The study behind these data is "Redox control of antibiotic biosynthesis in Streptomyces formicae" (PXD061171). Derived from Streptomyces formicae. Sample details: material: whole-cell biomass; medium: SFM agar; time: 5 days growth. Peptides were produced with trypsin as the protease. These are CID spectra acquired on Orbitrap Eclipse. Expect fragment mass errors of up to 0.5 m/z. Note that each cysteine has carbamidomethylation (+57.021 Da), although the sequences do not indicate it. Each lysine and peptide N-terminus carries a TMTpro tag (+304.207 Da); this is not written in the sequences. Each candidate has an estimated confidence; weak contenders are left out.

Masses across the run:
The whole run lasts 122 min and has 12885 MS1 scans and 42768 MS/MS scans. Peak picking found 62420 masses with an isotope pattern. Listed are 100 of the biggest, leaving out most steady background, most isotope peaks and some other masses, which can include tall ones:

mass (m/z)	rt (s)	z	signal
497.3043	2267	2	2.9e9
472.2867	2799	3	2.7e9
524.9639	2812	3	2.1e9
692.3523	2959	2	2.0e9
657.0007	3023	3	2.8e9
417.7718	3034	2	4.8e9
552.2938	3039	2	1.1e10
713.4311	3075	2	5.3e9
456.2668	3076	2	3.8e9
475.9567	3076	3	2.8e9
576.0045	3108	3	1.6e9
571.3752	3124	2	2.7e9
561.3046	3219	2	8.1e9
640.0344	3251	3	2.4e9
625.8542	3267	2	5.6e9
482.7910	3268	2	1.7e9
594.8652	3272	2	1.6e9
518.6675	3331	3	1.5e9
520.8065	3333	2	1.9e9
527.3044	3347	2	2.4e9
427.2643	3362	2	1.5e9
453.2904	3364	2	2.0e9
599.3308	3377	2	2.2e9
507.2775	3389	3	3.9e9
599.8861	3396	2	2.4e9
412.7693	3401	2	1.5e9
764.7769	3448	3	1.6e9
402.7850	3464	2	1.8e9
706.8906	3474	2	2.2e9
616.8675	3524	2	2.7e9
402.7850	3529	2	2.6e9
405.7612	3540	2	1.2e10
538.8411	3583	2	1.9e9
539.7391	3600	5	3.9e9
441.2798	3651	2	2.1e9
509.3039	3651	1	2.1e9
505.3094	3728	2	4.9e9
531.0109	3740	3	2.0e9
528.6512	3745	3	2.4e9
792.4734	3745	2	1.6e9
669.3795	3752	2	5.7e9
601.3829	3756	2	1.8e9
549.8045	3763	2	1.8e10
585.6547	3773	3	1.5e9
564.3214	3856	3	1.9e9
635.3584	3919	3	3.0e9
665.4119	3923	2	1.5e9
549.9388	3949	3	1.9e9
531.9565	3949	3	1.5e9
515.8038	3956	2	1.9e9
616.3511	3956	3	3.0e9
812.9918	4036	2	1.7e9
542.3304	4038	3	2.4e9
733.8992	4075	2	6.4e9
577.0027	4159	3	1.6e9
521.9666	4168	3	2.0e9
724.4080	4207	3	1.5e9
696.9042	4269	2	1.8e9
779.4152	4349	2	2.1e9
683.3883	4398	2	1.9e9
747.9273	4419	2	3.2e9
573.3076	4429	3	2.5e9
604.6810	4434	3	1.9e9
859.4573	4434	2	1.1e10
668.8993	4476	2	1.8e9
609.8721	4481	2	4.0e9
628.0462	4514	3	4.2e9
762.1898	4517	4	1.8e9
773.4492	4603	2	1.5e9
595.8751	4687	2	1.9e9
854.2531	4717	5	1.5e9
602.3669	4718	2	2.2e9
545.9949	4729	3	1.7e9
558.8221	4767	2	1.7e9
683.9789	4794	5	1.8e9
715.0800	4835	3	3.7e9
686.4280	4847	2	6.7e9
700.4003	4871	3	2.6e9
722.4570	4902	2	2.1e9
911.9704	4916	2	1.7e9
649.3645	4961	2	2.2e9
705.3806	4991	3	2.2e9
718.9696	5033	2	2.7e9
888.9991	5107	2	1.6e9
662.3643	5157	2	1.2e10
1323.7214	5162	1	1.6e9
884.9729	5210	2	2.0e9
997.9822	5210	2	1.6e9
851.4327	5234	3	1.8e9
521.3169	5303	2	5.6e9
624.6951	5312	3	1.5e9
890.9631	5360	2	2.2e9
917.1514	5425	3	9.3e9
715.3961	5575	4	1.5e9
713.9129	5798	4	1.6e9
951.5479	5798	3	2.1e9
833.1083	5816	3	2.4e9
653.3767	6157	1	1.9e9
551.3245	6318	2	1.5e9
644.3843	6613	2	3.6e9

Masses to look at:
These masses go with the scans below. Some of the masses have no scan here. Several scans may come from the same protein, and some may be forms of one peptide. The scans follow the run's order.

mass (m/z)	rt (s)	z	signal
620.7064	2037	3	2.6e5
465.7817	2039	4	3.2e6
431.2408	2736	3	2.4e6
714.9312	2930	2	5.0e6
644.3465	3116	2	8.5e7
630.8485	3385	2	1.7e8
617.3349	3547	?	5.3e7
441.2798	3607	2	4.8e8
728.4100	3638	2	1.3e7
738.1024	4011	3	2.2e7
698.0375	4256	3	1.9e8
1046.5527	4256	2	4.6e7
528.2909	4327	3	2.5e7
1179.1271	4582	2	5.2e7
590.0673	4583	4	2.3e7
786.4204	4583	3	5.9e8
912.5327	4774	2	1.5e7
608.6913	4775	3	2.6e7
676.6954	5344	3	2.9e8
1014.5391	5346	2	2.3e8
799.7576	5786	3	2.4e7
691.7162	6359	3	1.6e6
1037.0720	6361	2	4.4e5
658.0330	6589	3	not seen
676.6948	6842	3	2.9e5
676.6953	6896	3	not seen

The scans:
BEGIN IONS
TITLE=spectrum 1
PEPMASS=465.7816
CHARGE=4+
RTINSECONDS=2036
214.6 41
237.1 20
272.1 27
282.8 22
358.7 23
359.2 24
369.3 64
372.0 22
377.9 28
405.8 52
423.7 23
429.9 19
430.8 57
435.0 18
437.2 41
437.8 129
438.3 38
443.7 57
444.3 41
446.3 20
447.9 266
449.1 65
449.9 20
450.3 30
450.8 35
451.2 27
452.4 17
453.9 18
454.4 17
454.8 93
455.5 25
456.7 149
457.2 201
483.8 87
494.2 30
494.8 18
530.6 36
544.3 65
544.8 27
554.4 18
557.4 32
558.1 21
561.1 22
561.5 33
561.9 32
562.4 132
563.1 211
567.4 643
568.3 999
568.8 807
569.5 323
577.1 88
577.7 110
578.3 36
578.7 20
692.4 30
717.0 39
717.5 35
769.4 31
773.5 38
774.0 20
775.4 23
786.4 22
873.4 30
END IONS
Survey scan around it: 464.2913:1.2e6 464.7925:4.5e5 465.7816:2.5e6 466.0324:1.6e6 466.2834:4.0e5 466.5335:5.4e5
Ranked matches: {"KHISGTAERPR": "85%"}
Fragment matches: 272.1 = y_2; 437.2 = y_8++; 562.4 = y_10++; 717.0 = b_8++; 786.4 = y_7; 873.4 = y_8

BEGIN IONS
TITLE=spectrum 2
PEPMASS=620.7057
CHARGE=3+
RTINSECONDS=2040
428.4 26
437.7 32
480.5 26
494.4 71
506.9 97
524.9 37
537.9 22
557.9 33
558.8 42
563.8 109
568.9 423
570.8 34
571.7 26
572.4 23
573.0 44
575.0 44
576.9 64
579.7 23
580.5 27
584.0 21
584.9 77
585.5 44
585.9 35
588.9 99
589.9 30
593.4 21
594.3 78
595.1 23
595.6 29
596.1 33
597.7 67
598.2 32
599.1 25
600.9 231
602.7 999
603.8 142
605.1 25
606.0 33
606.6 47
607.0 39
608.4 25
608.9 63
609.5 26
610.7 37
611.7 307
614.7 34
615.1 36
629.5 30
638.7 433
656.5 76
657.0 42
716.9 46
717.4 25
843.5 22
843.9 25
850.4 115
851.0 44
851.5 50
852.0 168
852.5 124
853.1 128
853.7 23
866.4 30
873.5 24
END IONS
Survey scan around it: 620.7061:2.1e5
Ranked matches: {"KHISGTAERPR": "25%"}
Fragment matches: 873.5 = y_8

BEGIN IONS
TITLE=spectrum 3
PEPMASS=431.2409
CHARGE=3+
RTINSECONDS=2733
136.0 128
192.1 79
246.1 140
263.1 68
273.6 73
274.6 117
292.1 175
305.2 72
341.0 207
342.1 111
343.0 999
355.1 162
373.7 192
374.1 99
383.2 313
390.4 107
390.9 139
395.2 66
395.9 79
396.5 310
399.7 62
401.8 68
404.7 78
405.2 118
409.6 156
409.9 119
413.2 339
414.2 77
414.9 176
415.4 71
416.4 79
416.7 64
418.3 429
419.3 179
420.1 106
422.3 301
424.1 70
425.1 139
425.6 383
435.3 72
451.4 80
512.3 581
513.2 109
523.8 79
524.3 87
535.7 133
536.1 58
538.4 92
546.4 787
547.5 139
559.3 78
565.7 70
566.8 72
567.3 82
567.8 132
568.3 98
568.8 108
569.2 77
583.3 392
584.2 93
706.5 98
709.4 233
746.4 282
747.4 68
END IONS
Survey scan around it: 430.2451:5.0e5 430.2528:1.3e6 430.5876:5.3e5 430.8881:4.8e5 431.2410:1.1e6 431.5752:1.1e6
Ranked matches: {"LQYAEHAR": "99%"}
Fragment matches: 136.0 = immonium Y; 192.1 = y_3++; 246.1 = y_2; 292.1 = y_5++; 373.7 = y_6++; 383.2 = y_3; 390.9 = b_4++; 418.3 = b_1; 425.6 = precursor-H2O+++; 512.3 = y_4; 513.2 = y_4 isotope; 523.8 = b_6++; 546.4 = b_2; 547.5 = b_2 isotope; 559.3 = b_7++; 583.3 = y_5; 584.2 = y_5 isotope; 709.4 = b_3; 746.4 = y_6; 747.4 = y_6 isotope

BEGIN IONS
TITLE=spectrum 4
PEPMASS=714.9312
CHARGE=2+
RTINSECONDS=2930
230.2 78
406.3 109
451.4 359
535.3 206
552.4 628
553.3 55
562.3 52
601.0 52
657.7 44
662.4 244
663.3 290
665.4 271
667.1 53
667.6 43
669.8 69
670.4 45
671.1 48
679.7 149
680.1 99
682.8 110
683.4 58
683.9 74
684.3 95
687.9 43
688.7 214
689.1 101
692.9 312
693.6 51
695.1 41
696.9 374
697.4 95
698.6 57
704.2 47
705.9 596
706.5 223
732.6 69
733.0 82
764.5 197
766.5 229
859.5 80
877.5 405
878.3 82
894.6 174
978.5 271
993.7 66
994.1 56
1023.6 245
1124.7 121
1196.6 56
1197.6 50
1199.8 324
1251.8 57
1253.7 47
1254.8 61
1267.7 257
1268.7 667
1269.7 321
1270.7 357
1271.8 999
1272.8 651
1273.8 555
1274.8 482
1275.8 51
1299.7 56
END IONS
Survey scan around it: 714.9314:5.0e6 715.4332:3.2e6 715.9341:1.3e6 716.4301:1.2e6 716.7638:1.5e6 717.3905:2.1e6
Ranked matches: {"TEQTITK": "99%"}
Fragment matches: 406.3 = b_1; 451.4 = y_1; 535.3 = b_2; 552.4 = y_2; 553.3 = y_2 isotope; 663.3 = b_3; 665.4 = y_3; 705.9 = precursor-H2O++; 764.5 = b_4; 766.5 = y_4; 859.5 = b_5-H2O; 877.5 = b_5; 894.6 = y_5; 978.5 = b_6; 1023.6 = y_6

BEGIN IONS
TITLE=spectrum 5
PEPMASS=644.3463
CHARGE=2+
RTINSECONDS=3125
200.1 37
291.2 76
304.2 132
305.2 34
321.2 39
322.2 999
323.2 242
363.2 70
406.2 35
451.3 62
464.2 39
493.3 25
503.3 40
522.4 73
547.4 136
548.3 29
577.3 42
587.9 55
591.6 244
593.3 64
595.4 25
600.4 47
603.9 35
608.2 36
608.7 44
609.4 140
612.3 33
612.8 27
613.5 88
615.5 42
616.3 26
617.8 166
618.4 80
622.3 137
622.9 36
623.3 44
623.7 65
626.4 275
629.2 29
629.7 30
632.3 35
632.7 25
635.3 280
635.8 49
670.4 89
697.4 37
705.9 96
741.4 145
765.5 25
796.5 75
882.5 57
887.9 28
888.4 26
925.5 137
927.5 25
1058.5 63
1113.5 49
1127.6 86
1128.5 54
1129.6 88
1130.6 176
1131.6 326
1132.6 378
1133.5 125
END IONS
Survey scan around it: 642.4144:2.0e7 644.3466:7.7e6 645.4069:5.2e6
Ranked matches: {"TSFGVETSR": "90%"}
Fragment matches: 363.2 = y_3; 406.2 = b_1; 493.3 = b_2; 591.6 = y_5; 612.3 = a_3; 622.3 = b_3-H2O; 635.3 = precursor-H2O++; 697.4 = b_4; 796.5 = b_5; 882.5 = y_8; 925.5 = b_6; 1113.5 = b_8

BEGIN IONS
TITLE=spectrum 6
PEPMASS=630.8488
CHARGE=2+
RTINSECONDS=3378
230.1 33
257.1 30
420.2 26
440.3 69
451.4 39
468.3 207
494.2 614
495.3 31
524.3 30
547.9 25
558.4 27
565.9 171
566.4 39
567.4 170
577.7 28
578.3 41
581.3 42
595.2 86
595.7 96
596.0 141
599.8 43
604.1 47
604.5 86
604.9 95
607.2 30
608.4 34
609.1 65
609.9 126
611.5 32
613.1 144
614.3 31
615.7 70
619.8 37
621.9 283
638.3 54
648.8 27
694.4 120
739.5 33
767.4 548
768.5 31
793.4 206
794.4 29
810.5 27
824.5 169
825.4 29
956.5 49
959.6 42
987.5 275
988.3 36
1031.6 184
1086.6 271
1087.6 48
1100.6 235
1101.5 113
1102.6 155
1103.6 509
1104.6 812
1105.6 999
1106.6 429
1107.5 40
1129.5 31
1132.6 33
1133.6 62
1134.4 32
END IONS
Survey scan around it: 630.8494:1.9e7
Ranked matches: {"YVAEGYVR": "99%"}
Fragment matches: 257.1 = y_2-NH3; 420.2 = y_3-NH3; 440.3 = a_1; 468.3 = b_1; 494.2 = y_4; 495.3 = y_4 isotope; 567.4 = b_2; 621.9 = precursor-H2O++; 638.3 = b_3; 694.4 = y_6; 767.4 = b_4; 768.5 = b_4 isotope; 793.4 = y_7; 794.4 = y_7 isotope; 824.5 = b_5; 825.4 = b_5 isotope; 987.5 = b_6; 988.3 = b_6 isotope; 1086.6 = b_7; 1087.6 = b_7 isotope

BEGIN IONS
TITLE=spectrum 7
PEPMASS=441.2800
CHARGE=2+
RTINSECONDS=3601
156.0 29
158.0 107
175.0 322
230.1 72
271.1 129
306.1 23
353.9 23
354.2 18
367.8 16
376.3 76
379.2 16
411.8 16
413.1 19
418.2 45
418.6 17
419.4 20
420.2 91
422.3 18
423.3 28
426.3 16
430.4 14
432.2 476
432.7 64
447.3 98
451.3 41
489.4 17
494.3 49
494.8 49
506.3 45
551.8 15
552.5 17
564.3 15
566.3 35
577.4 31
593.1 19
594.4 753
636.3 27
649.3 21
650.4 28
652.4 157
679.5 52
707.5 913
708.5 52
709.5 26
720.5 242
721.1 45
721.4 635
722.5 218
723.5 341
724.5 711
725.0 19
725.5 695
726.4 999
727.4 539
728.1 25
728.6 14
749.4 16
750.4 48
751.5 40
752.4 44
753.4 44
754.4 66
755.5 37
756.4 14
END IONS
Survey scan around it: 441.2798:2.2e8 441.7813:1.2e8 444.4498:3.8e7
Ranked matches: none found

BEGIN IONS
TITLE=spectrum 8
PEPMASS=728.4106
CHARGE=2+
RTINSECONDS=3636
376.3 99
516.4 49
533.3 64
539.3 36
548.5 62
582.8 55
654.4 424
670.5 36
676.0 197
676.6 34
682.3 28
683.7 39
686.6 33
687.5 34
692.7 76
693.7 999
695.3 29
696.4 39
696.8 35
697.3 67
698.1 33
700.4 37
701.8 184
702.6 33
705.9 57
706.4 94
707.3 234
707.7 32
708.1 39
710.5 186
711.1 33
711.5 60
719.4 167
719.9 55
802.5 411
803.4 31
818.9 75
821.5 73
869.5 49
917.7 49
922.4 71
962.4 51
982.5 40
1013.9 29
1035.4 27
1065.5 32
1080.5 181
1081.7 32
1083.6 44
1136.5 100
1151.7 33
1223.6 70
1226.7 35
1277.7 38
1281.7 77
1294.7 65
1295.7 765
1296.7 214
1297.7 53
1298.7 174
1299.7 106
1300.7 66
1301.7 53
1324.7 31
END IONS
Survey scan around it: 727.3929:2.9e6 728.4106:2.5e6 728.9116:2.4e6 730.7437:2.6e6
Ranked matches: {"AYDSQLTVVR": "99%"}
Fragment matches: 376.3 = b_1; 539.3 = b_2; 654.4 = b_3; 697.3 = y_6-H2O; 719.4 = precursor-H2O++; 802.5 = y_7; 803.4 = y_7 isotope; 869.5 = b_5; 982.5 = b_6; 1065.5 = b_7-H2O; 1080.5 = y_9; 1081.7 = y_9 isotope; 1083.6 = b_7; 1281.7 = b_9

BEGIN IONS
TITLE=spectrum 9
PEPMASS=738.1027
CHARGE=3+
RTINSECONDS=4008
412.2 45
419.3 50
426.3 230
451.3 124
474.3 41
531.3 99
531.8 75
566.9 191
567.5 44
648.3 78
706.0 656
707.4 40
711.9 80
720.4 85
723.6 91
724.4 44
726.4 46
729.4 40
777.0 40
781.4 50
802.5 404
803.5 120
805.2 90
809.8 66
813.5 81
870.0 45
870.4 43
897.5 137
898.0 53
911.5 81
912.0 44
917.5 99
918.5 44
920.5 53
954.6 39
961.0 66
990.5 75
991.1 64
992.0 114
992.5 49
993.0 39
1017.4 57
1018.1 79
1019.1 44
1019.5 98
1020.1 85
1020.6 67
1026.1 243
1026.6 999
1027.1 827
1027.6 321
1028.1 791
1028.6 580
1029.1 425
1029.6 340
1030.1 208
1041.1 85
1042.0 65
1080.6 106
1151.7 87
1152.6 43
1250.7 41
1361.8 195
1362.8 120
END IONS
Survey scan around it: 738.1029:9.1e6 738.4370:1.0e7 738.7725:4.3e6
Ranked matches: {"NKPLAYDSQLTVVR": "99%"}
Fragment matches: 419.3 = b_1; 426.3 = b_2++; 474.3 = y_4; 531.3 = b_4++; 566.9 = b_5++; 706.0 = b_7++; 802.5 = y_7; 803.5 = y_7 isotope; 813.5 = b_9++; 870.0 = b_10++; 897.5 = y_13++; 911.5 = b_11-H2O++; 917.5 = y_8; 918.5 = y_8 isotope; 1019.5 = b_13++; 1080.6 = y_9; 1151.7 = y_10; 1152.6 = y_10 isotope; 1361.8 = y_12; 1362.8 = y_12 isotope

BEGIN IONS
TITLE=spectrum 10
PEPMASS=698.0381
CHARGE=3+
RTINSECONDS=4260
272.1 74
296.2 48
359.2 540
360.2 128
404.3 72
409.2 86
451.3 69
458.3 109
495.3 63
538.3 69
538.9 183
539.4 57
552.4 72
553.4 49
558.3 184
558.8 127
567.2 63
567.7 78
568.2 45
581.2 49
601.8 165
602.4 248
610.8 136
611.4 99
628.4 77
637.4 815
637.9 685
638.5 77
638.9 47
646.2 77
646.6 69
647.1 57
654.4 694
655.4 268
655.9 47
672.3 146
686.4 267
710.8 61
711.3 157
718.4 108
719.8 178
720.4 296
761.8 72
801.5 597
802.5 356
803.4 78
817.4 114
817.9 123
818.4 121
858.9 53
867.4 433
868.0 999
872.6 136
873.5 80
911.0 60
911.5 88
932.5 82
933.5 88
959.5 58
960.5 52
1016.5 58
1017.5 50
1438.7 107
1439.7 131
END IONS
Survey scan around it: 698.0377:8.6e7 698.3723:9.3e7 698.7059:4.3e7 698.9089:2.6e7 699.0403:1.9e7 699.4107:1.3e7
Ranked matches: {"VAGADVDGSGSAFPVVSPR": "99%"}
Fragment matches: 272.1 = y_2; 359.2 = y_3; 360.2 = y_3 isotope; 404.3 = b_1; 458.3 = y_4; 538.9 = b_9++; 552.4 = y_11++; 558.3 = b_10-H2O++; 601.8 = b_11-H2O++; 610.8 = b_11++; 637.4 = b_12-H2O++ or y_6-NH3; 646.6 = b_12++; 654.4 = y_6; 655.4 = y_6 isotope; 718.4 = b_5; 719.8 = b_13++; 801.5 = y_7; 802.5 = y_7 isotope; 817.4 = b_6; 817.9 = b_15++; 867.4 = b_16++; 872.6 = y_8; 873.5 = y_8 isotope; 911.0 = b_17++; 932.5 = b_7; 1016.5 = y_10; 1438.7 = b_13

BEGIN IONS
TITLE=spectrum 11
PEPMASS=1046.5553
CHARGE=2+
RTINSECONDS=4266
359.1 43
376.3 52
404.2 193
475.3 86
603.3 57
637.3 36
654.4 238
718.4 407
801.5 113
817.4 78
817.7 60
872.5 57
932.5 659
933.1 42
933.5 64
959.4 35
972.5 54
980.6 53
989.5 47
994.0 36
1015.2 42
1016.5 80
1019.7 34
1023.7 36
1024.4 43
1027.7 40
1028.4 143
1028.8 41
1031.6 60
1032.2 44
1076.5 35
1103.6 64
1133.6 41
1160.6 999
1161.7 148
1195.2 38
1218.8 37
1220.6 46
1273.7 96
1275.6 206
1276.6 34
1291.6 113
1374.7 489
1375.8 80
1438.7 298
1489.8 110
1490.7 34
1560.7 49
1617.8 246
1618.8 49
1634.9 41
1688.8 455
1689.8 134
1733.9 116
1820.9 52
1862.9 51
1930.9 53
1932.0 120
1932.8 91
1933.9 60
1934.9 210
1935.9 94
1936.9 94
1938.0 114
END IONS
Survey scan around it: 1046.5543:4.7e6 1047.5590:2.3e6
Same neutral mass as scan 10, in a different charge state and at about the same time. The peaks in common include scan 10's b_6, b_7, b_13, y_3, y_6, y_7, y_8 and y_10.
Ranked matches: {"VAGADVDGSGSAFPVVSPR": "99%"}
Fragment matches: 359.1 = y_3; 376.3 = a_1; 404.2 = b_1; 475.3 = b_2; 603.3 = b_4; 637.3 = y_6-NH3; 654.4 = y_6; 718.4 = b_5; 801.5 = y_7; 817.4 = b_6; 872.5 = y_8; 932.5 = b_7; 972.5 = b_8-NH3; 989.5 = b_8; 1016.5 = y_10; 1076.5 = b_9; 1103.6 = y_11; 1133.6 = b_10; 1160.6 = y_12; 1161.7 = y_12 isotope; 1220.6 = b_11; 1273.7 = b_12-H2O; 1275.6 = y_13; 1276.6 = y_13 isotope; 1291.6 = b_12; 1374.7 = y_14; 1375.8 = y_14 isotope; 1438.7 = b_13; 1489.8 = y_15; 1490.7 = y_15 isotope; 1560.7 = y_16; 1617.8 = y_17; 1618.8 = y_17 isotope; 1634.9 = b_15; 1688.8 = y_18; 1689.8 = y_18 isotope; 1733.9 = b_16; 1820.9 = b_17

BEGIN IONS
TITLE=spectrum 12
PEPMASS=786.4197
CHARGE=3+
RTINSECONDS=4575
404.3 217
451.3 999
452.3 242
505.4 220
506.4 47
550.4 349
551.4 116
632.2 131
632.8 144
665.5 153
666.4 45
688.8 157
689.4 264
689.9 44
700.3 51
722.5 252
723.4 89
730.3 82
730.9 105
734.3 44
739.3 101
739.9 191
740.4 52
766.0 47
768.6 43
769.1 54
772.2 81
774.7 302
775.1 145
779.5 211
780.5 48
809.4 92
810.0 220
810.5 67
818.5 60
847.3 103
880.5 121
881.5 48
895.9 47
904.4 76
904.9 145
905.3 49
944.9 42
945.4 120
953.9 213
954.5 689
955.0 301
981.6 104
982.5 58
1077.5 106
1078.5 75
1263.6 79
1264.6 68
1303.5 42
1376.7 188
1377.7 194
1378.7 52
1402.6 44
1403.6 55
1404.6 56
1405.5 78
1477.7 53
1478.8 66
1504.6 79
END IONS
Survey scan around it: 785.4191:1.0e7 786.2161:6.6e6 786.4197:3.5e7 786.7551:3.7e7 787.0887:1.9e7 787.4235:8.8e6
Ranked matches: {"VTPSEGSDWLTTGGDVK": "99%"}
Fragment matches: 404.3 = b_1; 451.3 = y_1; 452.3 = y_1 isotope; 505.4 = b_2; 506.4 = b_2 isotope; 550.4 = y_2; 551.4 = y_2 isotope; 632.8 = b_9++; 665.5 = y_3; 666.4 = y_3 isotope; 688.8 = b_10++; 722.5 = y_4; 723.4 = y_4 isotope; 730.3 = b_11-H2O++; 739.9 = b_11++; 779.5 = y_5; 780.5 = y_5 isotope; 809.4 = b_13-H2O++; 818.5 = b_5; 880.5 = y_6; 881.5 = y_6 isotope; 904.9 = b_15++; 944.9 = b_16-H2O++; 954.5 = b_16++; 981.6 = y_7; 982.5 = y_7 isotope; 1077.5 = b_8; 1078.5 = b_8 isotope; 1263.6 = b_9; 1264.6 = b_9 isotope; 1376.7 = b_10; 1377.7 = y_10-H2O; 1378.7 = y_10-H2O isotope; 1477.7 = b_11

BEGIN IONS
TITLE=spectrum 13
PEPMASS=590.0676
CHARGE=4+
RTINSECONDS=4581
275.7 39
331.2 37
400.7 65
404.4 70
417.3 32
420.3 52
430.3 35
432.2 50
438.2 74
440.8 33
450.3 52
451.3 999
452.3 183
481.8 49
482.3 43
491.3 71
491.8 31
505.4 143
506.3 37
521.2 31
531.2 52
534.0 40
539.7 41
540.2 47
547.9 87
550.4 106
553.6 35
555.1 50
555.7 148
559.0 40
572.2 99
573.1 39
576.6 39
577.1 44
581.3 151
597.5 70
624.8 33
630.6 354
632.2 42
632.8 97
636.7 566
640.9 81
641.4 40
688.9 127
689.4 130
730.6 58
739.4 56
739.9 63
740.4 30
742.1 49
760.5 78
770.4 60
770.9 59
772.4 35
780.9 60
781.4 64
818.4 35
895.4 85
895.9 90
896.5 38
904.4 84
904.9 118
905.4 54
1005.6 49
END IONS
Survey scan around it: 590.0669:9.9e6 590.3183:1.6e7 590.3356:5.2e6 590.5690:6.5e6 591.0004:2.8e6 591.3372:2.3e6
The same neutral mass as scan 12, in a different charge state and at about the same time. Recurring here: that scan's b_1, b_2, b_9++, b_10++, b_11++, b_15++, y_1 and y_2.
Ranked matches: {"VTPSEGSDWLTTGGDVK": "99%"}
Fragment matches: 404.4 = b_1; 451.3 = y_1; 452.3 = y_1 isotope; 505.4 = b_2; 506.3 = b_2 isotope; 547.9 = y_8++; 550.4 = y_2; 632.8 = b_9++; 640.9 = y_9++; 688.9 = b_10++; 739.4 = b_11++; 742.1 = y_11++; 770.4 = y_12++; 895.4 = b_15-H2O++; 904.9 = b_15++

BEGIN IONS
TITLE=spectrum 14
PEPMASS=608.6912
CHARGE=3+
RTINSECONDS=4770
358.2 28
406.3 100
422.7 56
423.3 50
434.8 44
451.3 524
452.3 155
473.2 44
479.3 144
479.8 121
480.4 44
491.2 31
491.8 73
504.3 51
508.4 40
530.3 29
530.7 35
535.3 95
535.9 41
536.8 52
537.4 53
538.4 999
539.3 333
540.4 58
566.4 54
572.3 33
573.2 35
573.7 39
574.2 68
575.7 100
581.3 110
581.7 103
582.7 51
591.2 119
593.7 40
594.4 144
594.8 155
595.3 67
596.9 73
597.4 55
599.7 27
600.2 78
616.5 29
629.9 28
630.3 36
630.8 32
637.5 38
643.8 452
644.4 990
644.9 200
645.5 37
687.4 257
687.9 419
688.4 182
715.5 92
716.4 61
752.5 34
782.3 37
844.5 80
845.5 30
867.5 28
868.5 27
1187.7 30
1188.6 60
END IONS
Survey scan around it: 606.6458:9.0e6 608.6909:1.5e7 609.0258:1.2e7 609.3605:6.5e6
Ranked matches: {"TPLVELDDVSK": "99%"}
Fragment matches: 406.3 = b_1; 422.7 = b_5++; 451.3 = y_1; 452.3 = y_1 isotope; 479.3 = b_6++; 536.8 = b_7++; 538.4 = y_2; 539.3 = y_2 isotope; 594.4 = b_8++; 616.5 = b_3; 637.5 = y_3; 644.4 = b_9++; 687.4 = b_10++; 715.5 = b_4; 752.5 = y_4; 844.5 = b_5; 845.5 = b_5 isotope; 867.5 = y_5; 1187.7 = b_8

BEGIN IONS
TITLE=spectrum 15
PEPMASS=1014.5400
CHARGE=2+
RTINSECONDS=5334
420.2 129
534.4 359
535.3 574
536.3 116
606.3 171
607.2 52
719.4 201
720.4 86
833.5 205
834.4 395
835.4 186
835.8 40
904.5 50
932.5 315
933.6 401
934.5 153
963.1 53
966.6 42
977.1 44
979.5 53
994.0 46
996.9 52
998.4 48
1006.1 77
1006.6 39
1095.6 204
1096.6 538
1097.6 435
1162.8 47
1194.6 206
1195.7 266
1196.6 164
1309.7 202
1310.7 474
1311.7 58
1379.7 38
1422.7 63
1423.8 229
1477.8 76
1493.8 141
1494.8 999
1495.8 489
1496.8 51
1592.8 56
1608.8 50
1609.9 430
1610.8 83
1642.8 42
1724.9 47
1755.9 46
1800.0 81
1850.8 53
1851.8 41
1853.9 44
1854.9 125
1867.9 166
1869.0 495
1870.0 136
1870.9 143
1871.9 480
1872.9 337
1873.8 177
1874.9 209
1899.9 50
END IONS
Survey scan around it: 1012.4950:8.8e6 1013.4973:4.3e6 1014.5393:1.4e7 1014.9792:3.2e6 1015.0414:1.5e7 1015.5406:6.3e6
Ranked matches: {"DDAINVYVGQDFLVR": "99%"}
Fragment matches: 420.2 = b_1; 534.4 = y_4; 535.3 = b_2; 536.3 = b_2 isotope; 606.3 = b_3; 607.2 = b_3 isotope; 719.4 = b_4; 720.4 = b_4 isotope; 833.5 = b_5; 834.4 = y_7; 835.4 = y_7 isotope; 904.5 = a_6; 932.5 = b_6; 933.6 = y_8; 934.5 = y_8 isotope; 1095.6 = b_7; 1096.6 = y_9; 1097.6 = y_9 isotope; 1194.6 = b_8; 1195.7 = y_10; 1196.6 = y_10 isotope; 1309.7 = y_11; 1379.7 = b_10; 1422.7 = y_12; 1477.8 = b_11-NH3; 1493.8 = y_13; 1494.8 = b_11; 1495.8 = b_11 isotope; 1608.8 = y_14; 1853.9 = b_14

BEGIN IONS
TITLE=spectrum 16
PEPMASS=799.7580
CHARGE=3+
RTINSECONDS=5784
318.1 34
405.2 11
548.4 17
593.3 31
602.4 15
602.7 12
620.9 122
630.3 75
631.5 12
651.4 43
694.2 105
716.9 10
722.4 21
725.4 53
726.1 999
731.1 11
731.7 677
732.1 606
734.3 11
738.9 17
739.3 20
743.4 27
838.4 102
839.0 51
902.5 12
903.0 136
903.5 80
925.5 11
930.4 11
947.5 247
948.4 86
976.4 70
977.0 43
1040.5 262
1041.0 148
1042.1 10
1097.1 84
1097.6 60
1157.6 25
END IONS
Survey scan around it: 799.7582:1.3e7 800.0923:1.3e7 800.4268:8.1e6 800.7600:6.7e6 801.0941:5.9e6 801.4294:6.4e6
Ranked matches: {"DKDTGDPLPGAEFQLW": "90%"}
Fragment matches: 318.1 = y_2; 593.3 = y_4; 620.9 = b_6++; 722.4 = y_5; 726.1 = b_8++; 838.4 = b_11++; 903.0 = b_12++; 947.5 = y_8; 948.4 = y_8 isotope; 976.4 = b_13++; 1040.5 = b_14++; 1097.1 = b_15++; 1157.6 = y_10

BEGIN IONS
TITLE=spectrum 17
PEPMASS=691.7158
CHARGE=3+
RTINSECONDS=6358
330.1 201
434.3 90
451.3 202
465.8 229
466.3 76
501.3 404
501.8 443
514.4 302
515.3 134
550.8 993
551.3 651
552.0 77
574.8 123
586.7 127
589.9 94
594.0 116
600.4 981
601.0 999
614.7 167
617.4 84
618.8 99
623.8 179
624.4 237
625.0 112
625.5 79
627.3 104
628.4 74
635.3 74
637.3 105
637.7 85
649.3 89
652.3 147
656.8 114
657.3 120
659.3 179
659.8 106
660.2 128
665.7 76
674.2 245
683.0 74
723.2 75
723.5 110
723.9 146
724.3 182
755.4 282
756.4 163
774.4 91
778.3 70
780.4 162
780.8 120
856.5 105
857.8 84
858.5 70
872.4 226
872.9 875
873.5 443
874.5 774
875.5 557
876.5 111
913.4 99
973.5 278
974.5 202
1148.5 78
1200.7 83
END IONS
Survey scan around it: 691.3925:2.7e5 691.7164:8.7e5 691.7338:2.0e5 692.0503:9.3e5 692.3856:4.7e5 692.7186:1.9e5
Ranked matches: {"EPSGVVGAVVPWNFPLT": "90%"}
Fragment matches: 330.1 = y_3; 434.3 = b_1; 501.3 = b_8++; 550.8 = b_9++; 600.4 = b_10++; 649.3 = b_11++; 657.3 = b_4-H2O; 774.4 = b_5; 856.5 = y_7-H2O or b_6-NH3; 872.9 = b_14++; 873.5 = b_6; 874.5 = y_7; 875.5 = y_7 isotope; 973.5 = y_8; 974.5 = y_8 isotope; 1200.7 = y_11

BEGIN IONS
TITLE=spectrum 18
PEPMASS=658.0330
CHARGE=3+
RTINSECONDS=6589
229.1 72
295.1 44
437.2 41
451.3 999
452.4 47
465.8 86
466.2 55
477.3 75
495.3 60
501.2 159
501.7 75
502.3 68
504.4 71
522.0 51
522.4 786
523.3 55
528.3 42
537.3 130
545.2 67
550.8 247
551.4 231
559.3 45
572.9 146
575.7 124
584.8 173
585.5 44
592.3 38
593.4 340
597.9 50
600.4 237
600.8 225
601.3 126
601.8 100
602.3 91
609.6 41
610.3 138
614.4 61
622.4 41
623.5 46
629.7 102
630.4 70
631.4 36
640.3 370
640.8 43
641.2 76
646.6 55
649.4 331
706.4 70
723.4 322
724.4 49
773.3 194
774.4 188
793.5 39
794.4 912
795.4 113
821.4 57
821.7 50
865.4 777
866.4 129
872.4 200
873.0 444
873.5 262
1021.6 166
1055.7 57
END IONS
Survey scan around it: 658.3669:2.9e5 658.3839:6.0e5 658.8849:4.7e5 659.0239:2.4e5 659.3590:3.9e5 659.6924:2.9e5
Relative to scan 17, this peptide measures about 101.05 Da lighter. Shared peaks include scan 17's b_6, b_8++, b_9++, b_10++ and b_14++. Moved by the same mass: that scan's y_3 to 229.1 (y_2 here), y_7 to 773.3 (y_6 here), y_8 to 872.4 (y_7 here).
Ranked matches: {"EPSGVVGAVVPWNFPL": "75%"}
Fragment matches: 229.1 = y_2; 465.8 = b_7++; 501.2 = b_8++; 550.8 = b_9++; 600.8 = b_10++; 773.3 = y_6; 872.4 = y_7; 873.0 = b_14++; 873.5 = b_6

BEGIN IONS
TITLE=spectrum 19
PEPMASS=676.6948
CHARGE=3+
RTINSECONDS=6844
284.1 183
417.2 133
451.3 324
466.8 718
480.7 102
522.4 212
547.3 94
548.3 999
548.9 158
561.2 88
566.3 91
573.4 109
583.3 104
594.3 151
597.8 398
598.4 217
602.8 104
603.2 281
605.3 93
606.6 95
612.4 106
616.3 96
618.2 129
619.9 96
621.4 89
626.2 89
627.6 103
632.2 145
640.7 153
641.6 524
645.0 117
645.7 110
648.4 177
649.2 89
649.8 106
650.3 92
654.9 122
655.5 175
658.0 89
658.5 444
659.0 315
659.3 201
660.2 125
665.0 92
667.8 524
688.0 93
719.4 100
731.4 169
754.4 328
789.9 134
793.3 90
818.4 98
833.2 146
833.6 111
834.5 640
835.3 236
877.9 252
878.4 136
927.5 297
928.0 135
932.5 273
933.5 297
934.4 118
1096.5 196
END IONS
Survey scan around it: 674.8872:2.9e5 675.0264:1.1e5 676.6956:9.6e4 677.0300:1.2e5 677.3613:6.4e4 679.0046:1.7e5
Same neutral mass as scan 15, in a different charge state, but 25 min later. Shared peaks include scan 15's b_4, b_5, b_6, y_7, y_8 and y_9.
Ranked matches: {"DDAINVYVGQDFLVR": "99%"}
Fragment matches: 466.8 = b_6++ or y_8++; 548.3 = b_7++; 597.8 = b_8++; 655.5 = y_11++; 719.4 = b_4; 833.2 = b_5; 834.5 = y_7; 835.3 = y_7 isotope; 877.9 = b_13++; 927.5 = b_14++; 932.5 = b_6; 933.5 = y_8; 934.4 = y_8 isotope; 1096.5 = y_9

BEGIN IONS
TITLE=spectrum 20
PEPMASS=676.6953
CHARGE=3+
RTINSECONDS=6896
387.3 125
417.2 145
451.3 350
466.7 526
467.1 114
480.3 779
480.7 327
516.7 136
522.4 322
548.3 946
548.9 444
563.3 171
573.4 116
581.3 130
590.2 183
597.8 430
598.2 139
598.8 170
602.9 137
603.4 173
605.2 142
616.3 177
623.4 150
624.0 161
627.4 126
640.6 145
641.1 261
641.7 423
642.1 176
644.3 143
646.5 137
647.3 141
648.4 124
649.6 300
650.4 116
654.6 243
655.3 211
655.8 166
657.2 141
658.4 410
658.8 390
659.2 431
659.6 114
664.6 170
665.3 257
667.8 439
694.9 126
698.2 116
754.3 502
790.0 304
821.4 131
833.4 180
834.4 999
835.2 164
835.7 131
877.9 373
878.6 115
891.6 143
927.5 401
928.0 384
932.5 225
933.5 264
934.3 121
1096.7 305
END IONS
The same neutral mass as scan 15, at another charge, but 26 min later. Shared peaks include scan 15's b_5, b_6, y_7, y_8 and y_9.
Ranked matches: {"DDAINVYVGQDFLVR": "99%"}
Fragment matches: 387.3 = y_3; 548.3 = b_7++; 597.8 = b_8++; 649.6 = y_5; 655.3 = y_11++; 821.4 = b_12++; 833.4 = b_5; 834.4 = y_7; 877.9 = b_13++; 927.5 = b_14++; 932.5 = b_6; 933.5 = y_8; 934.3 = y_8 isotope; 1096.7 = y_9

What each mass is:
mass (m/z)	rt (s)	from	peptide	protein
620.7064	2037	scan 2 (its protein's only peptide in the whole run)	KHISGTAERPR (only a guess)	rplR, if the peptide is right (rests on one peptide)
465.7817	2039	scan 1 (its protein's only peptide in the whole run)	KHISGTAERPR	rplR (rests on one peptide)
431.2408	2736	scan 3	LQYAEHAR	Thioesterase (A0A291QJH2)
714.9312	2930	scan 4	TEQTITK	Thioesterase (A0A291QJH2)
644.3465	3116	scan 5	TSFGVETSR	o-succinylbenzoate synthase (A0A291QMH2)
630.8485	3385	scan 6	YVAEGYVR	o-succinylbenzoate synthase (A0A291QMH2)
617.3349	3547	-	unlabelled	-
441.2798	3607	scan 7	unlabelled	-
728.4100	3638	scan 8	AYDSQLTVVR	Cell division protein FtsI [Peptidoglycan synthetase] (A0A291QA99)
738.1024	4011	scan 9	NKPLAYDSQLTVVR	Cell division protein FtsI [Peptidoglycan synthetase] (A0A291QA99)
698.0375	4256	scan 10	VAGADVDGSGSAFPVVSPR	Aldehyde dehydrogenase (A0A291Q7D2)
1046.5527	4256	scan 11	VAGADVDGSGSAFPVVSPR	Aldehyde dehydrogenase (A0A291Q7D2)
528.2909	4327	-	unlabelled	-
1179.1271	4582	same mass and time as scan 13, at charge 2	VTPSEGSDWLTTGGDVK	Choice-of-anchor A family protein (A0A291Q2F1)
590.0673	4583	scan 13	VTPSEGSDWLTTGGDVK	Choice-of-anchor A family protein (A0A291Q2F1)
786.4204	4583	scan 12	VTPSEGSDWLTTGGDVK	Choice-of-anchor A family protein (A0A291Q2F1)
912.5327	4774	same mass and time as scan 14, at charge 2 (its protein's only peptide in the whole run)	TPLVELDDVSK	Inositol transport system ATP-binding protein (A0A291QJG4) (rests on one peptide)
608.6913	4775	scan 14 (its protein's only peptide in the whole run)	TPLVELDDVSK	Inositol transport system ATP-binding protein (A0A291QJG4) (rests on one peptide)
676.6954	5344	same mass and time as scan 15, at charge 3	DDAINVYVGQDFLVR	Choice-of-anchor A family protein (A0A291Q2F1)
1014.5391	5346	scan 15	DDAINVYVGQDFLVR	Choice-of-anchor A family protein (A0A291Q2F1)
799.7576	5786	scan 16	DKDTGDPLPGAEFQLW	Choice-of-anchor A family protein (A0A291Q2F1)
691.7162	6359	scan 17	EPSGVVGAVVPWNFPLT	Aldehyde dehydrogenase (A0A291Q7D2)
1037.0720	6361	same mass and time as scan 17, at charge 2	EPSGVVGAVVPWNFPLT	Aldehyde dehydrogenase (A0A291Q7D2)
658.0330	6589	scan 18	EPSGVVGAVVPWNFPL (uncertain)	Aldehyde dehydrogenase (A0A291Q7D2), if the peptide is right
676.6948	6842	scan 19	DDAINVYVGQDFLVR	Choice-of-anchor A family protein (A0A291Q2F1)
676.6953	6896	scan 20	DDAINVYVGQDFLVR	Choice-of-anchor A family protein (A0A291Q2F1)

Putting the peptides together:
- Scans 3 and 4: 2 peptides of Thioesterase (KY5_6585c, A0A291QJH2). These scans cover residues 28-35 and 91-97 of its 140 residues.
- Scans 5 and 6: 2 peptides of o-succinylbenzoate synthase (KY5_7740, A0A291QMH2). These scans cover residues 21-29 and 151-158 of its 367 residues.
- Scans 8 and 9: 2 peptides of Cell division protein FtsI [Peptidoglycan synthetase] (KY5_3356, A0A291QA99). These scans cover residues 127-140 of its 543 residues.
- Scans 10, 11 and 17: 2 peptides of Aldehyde dehydrogenase (KY5_2591, A0A291Q7D2). These scans cover residues 32-50 and 163-179 of its 504 residues. Scan 18 may belong here too.
- Scans 12, 13, 15, 16, 19 and 20: 3 peptides of Choice-of-anchor A family protein (KY5_0764, A0A291Q2F1). These scans cover residues 82-96, 135-151 and 498-513 of its 828 residues.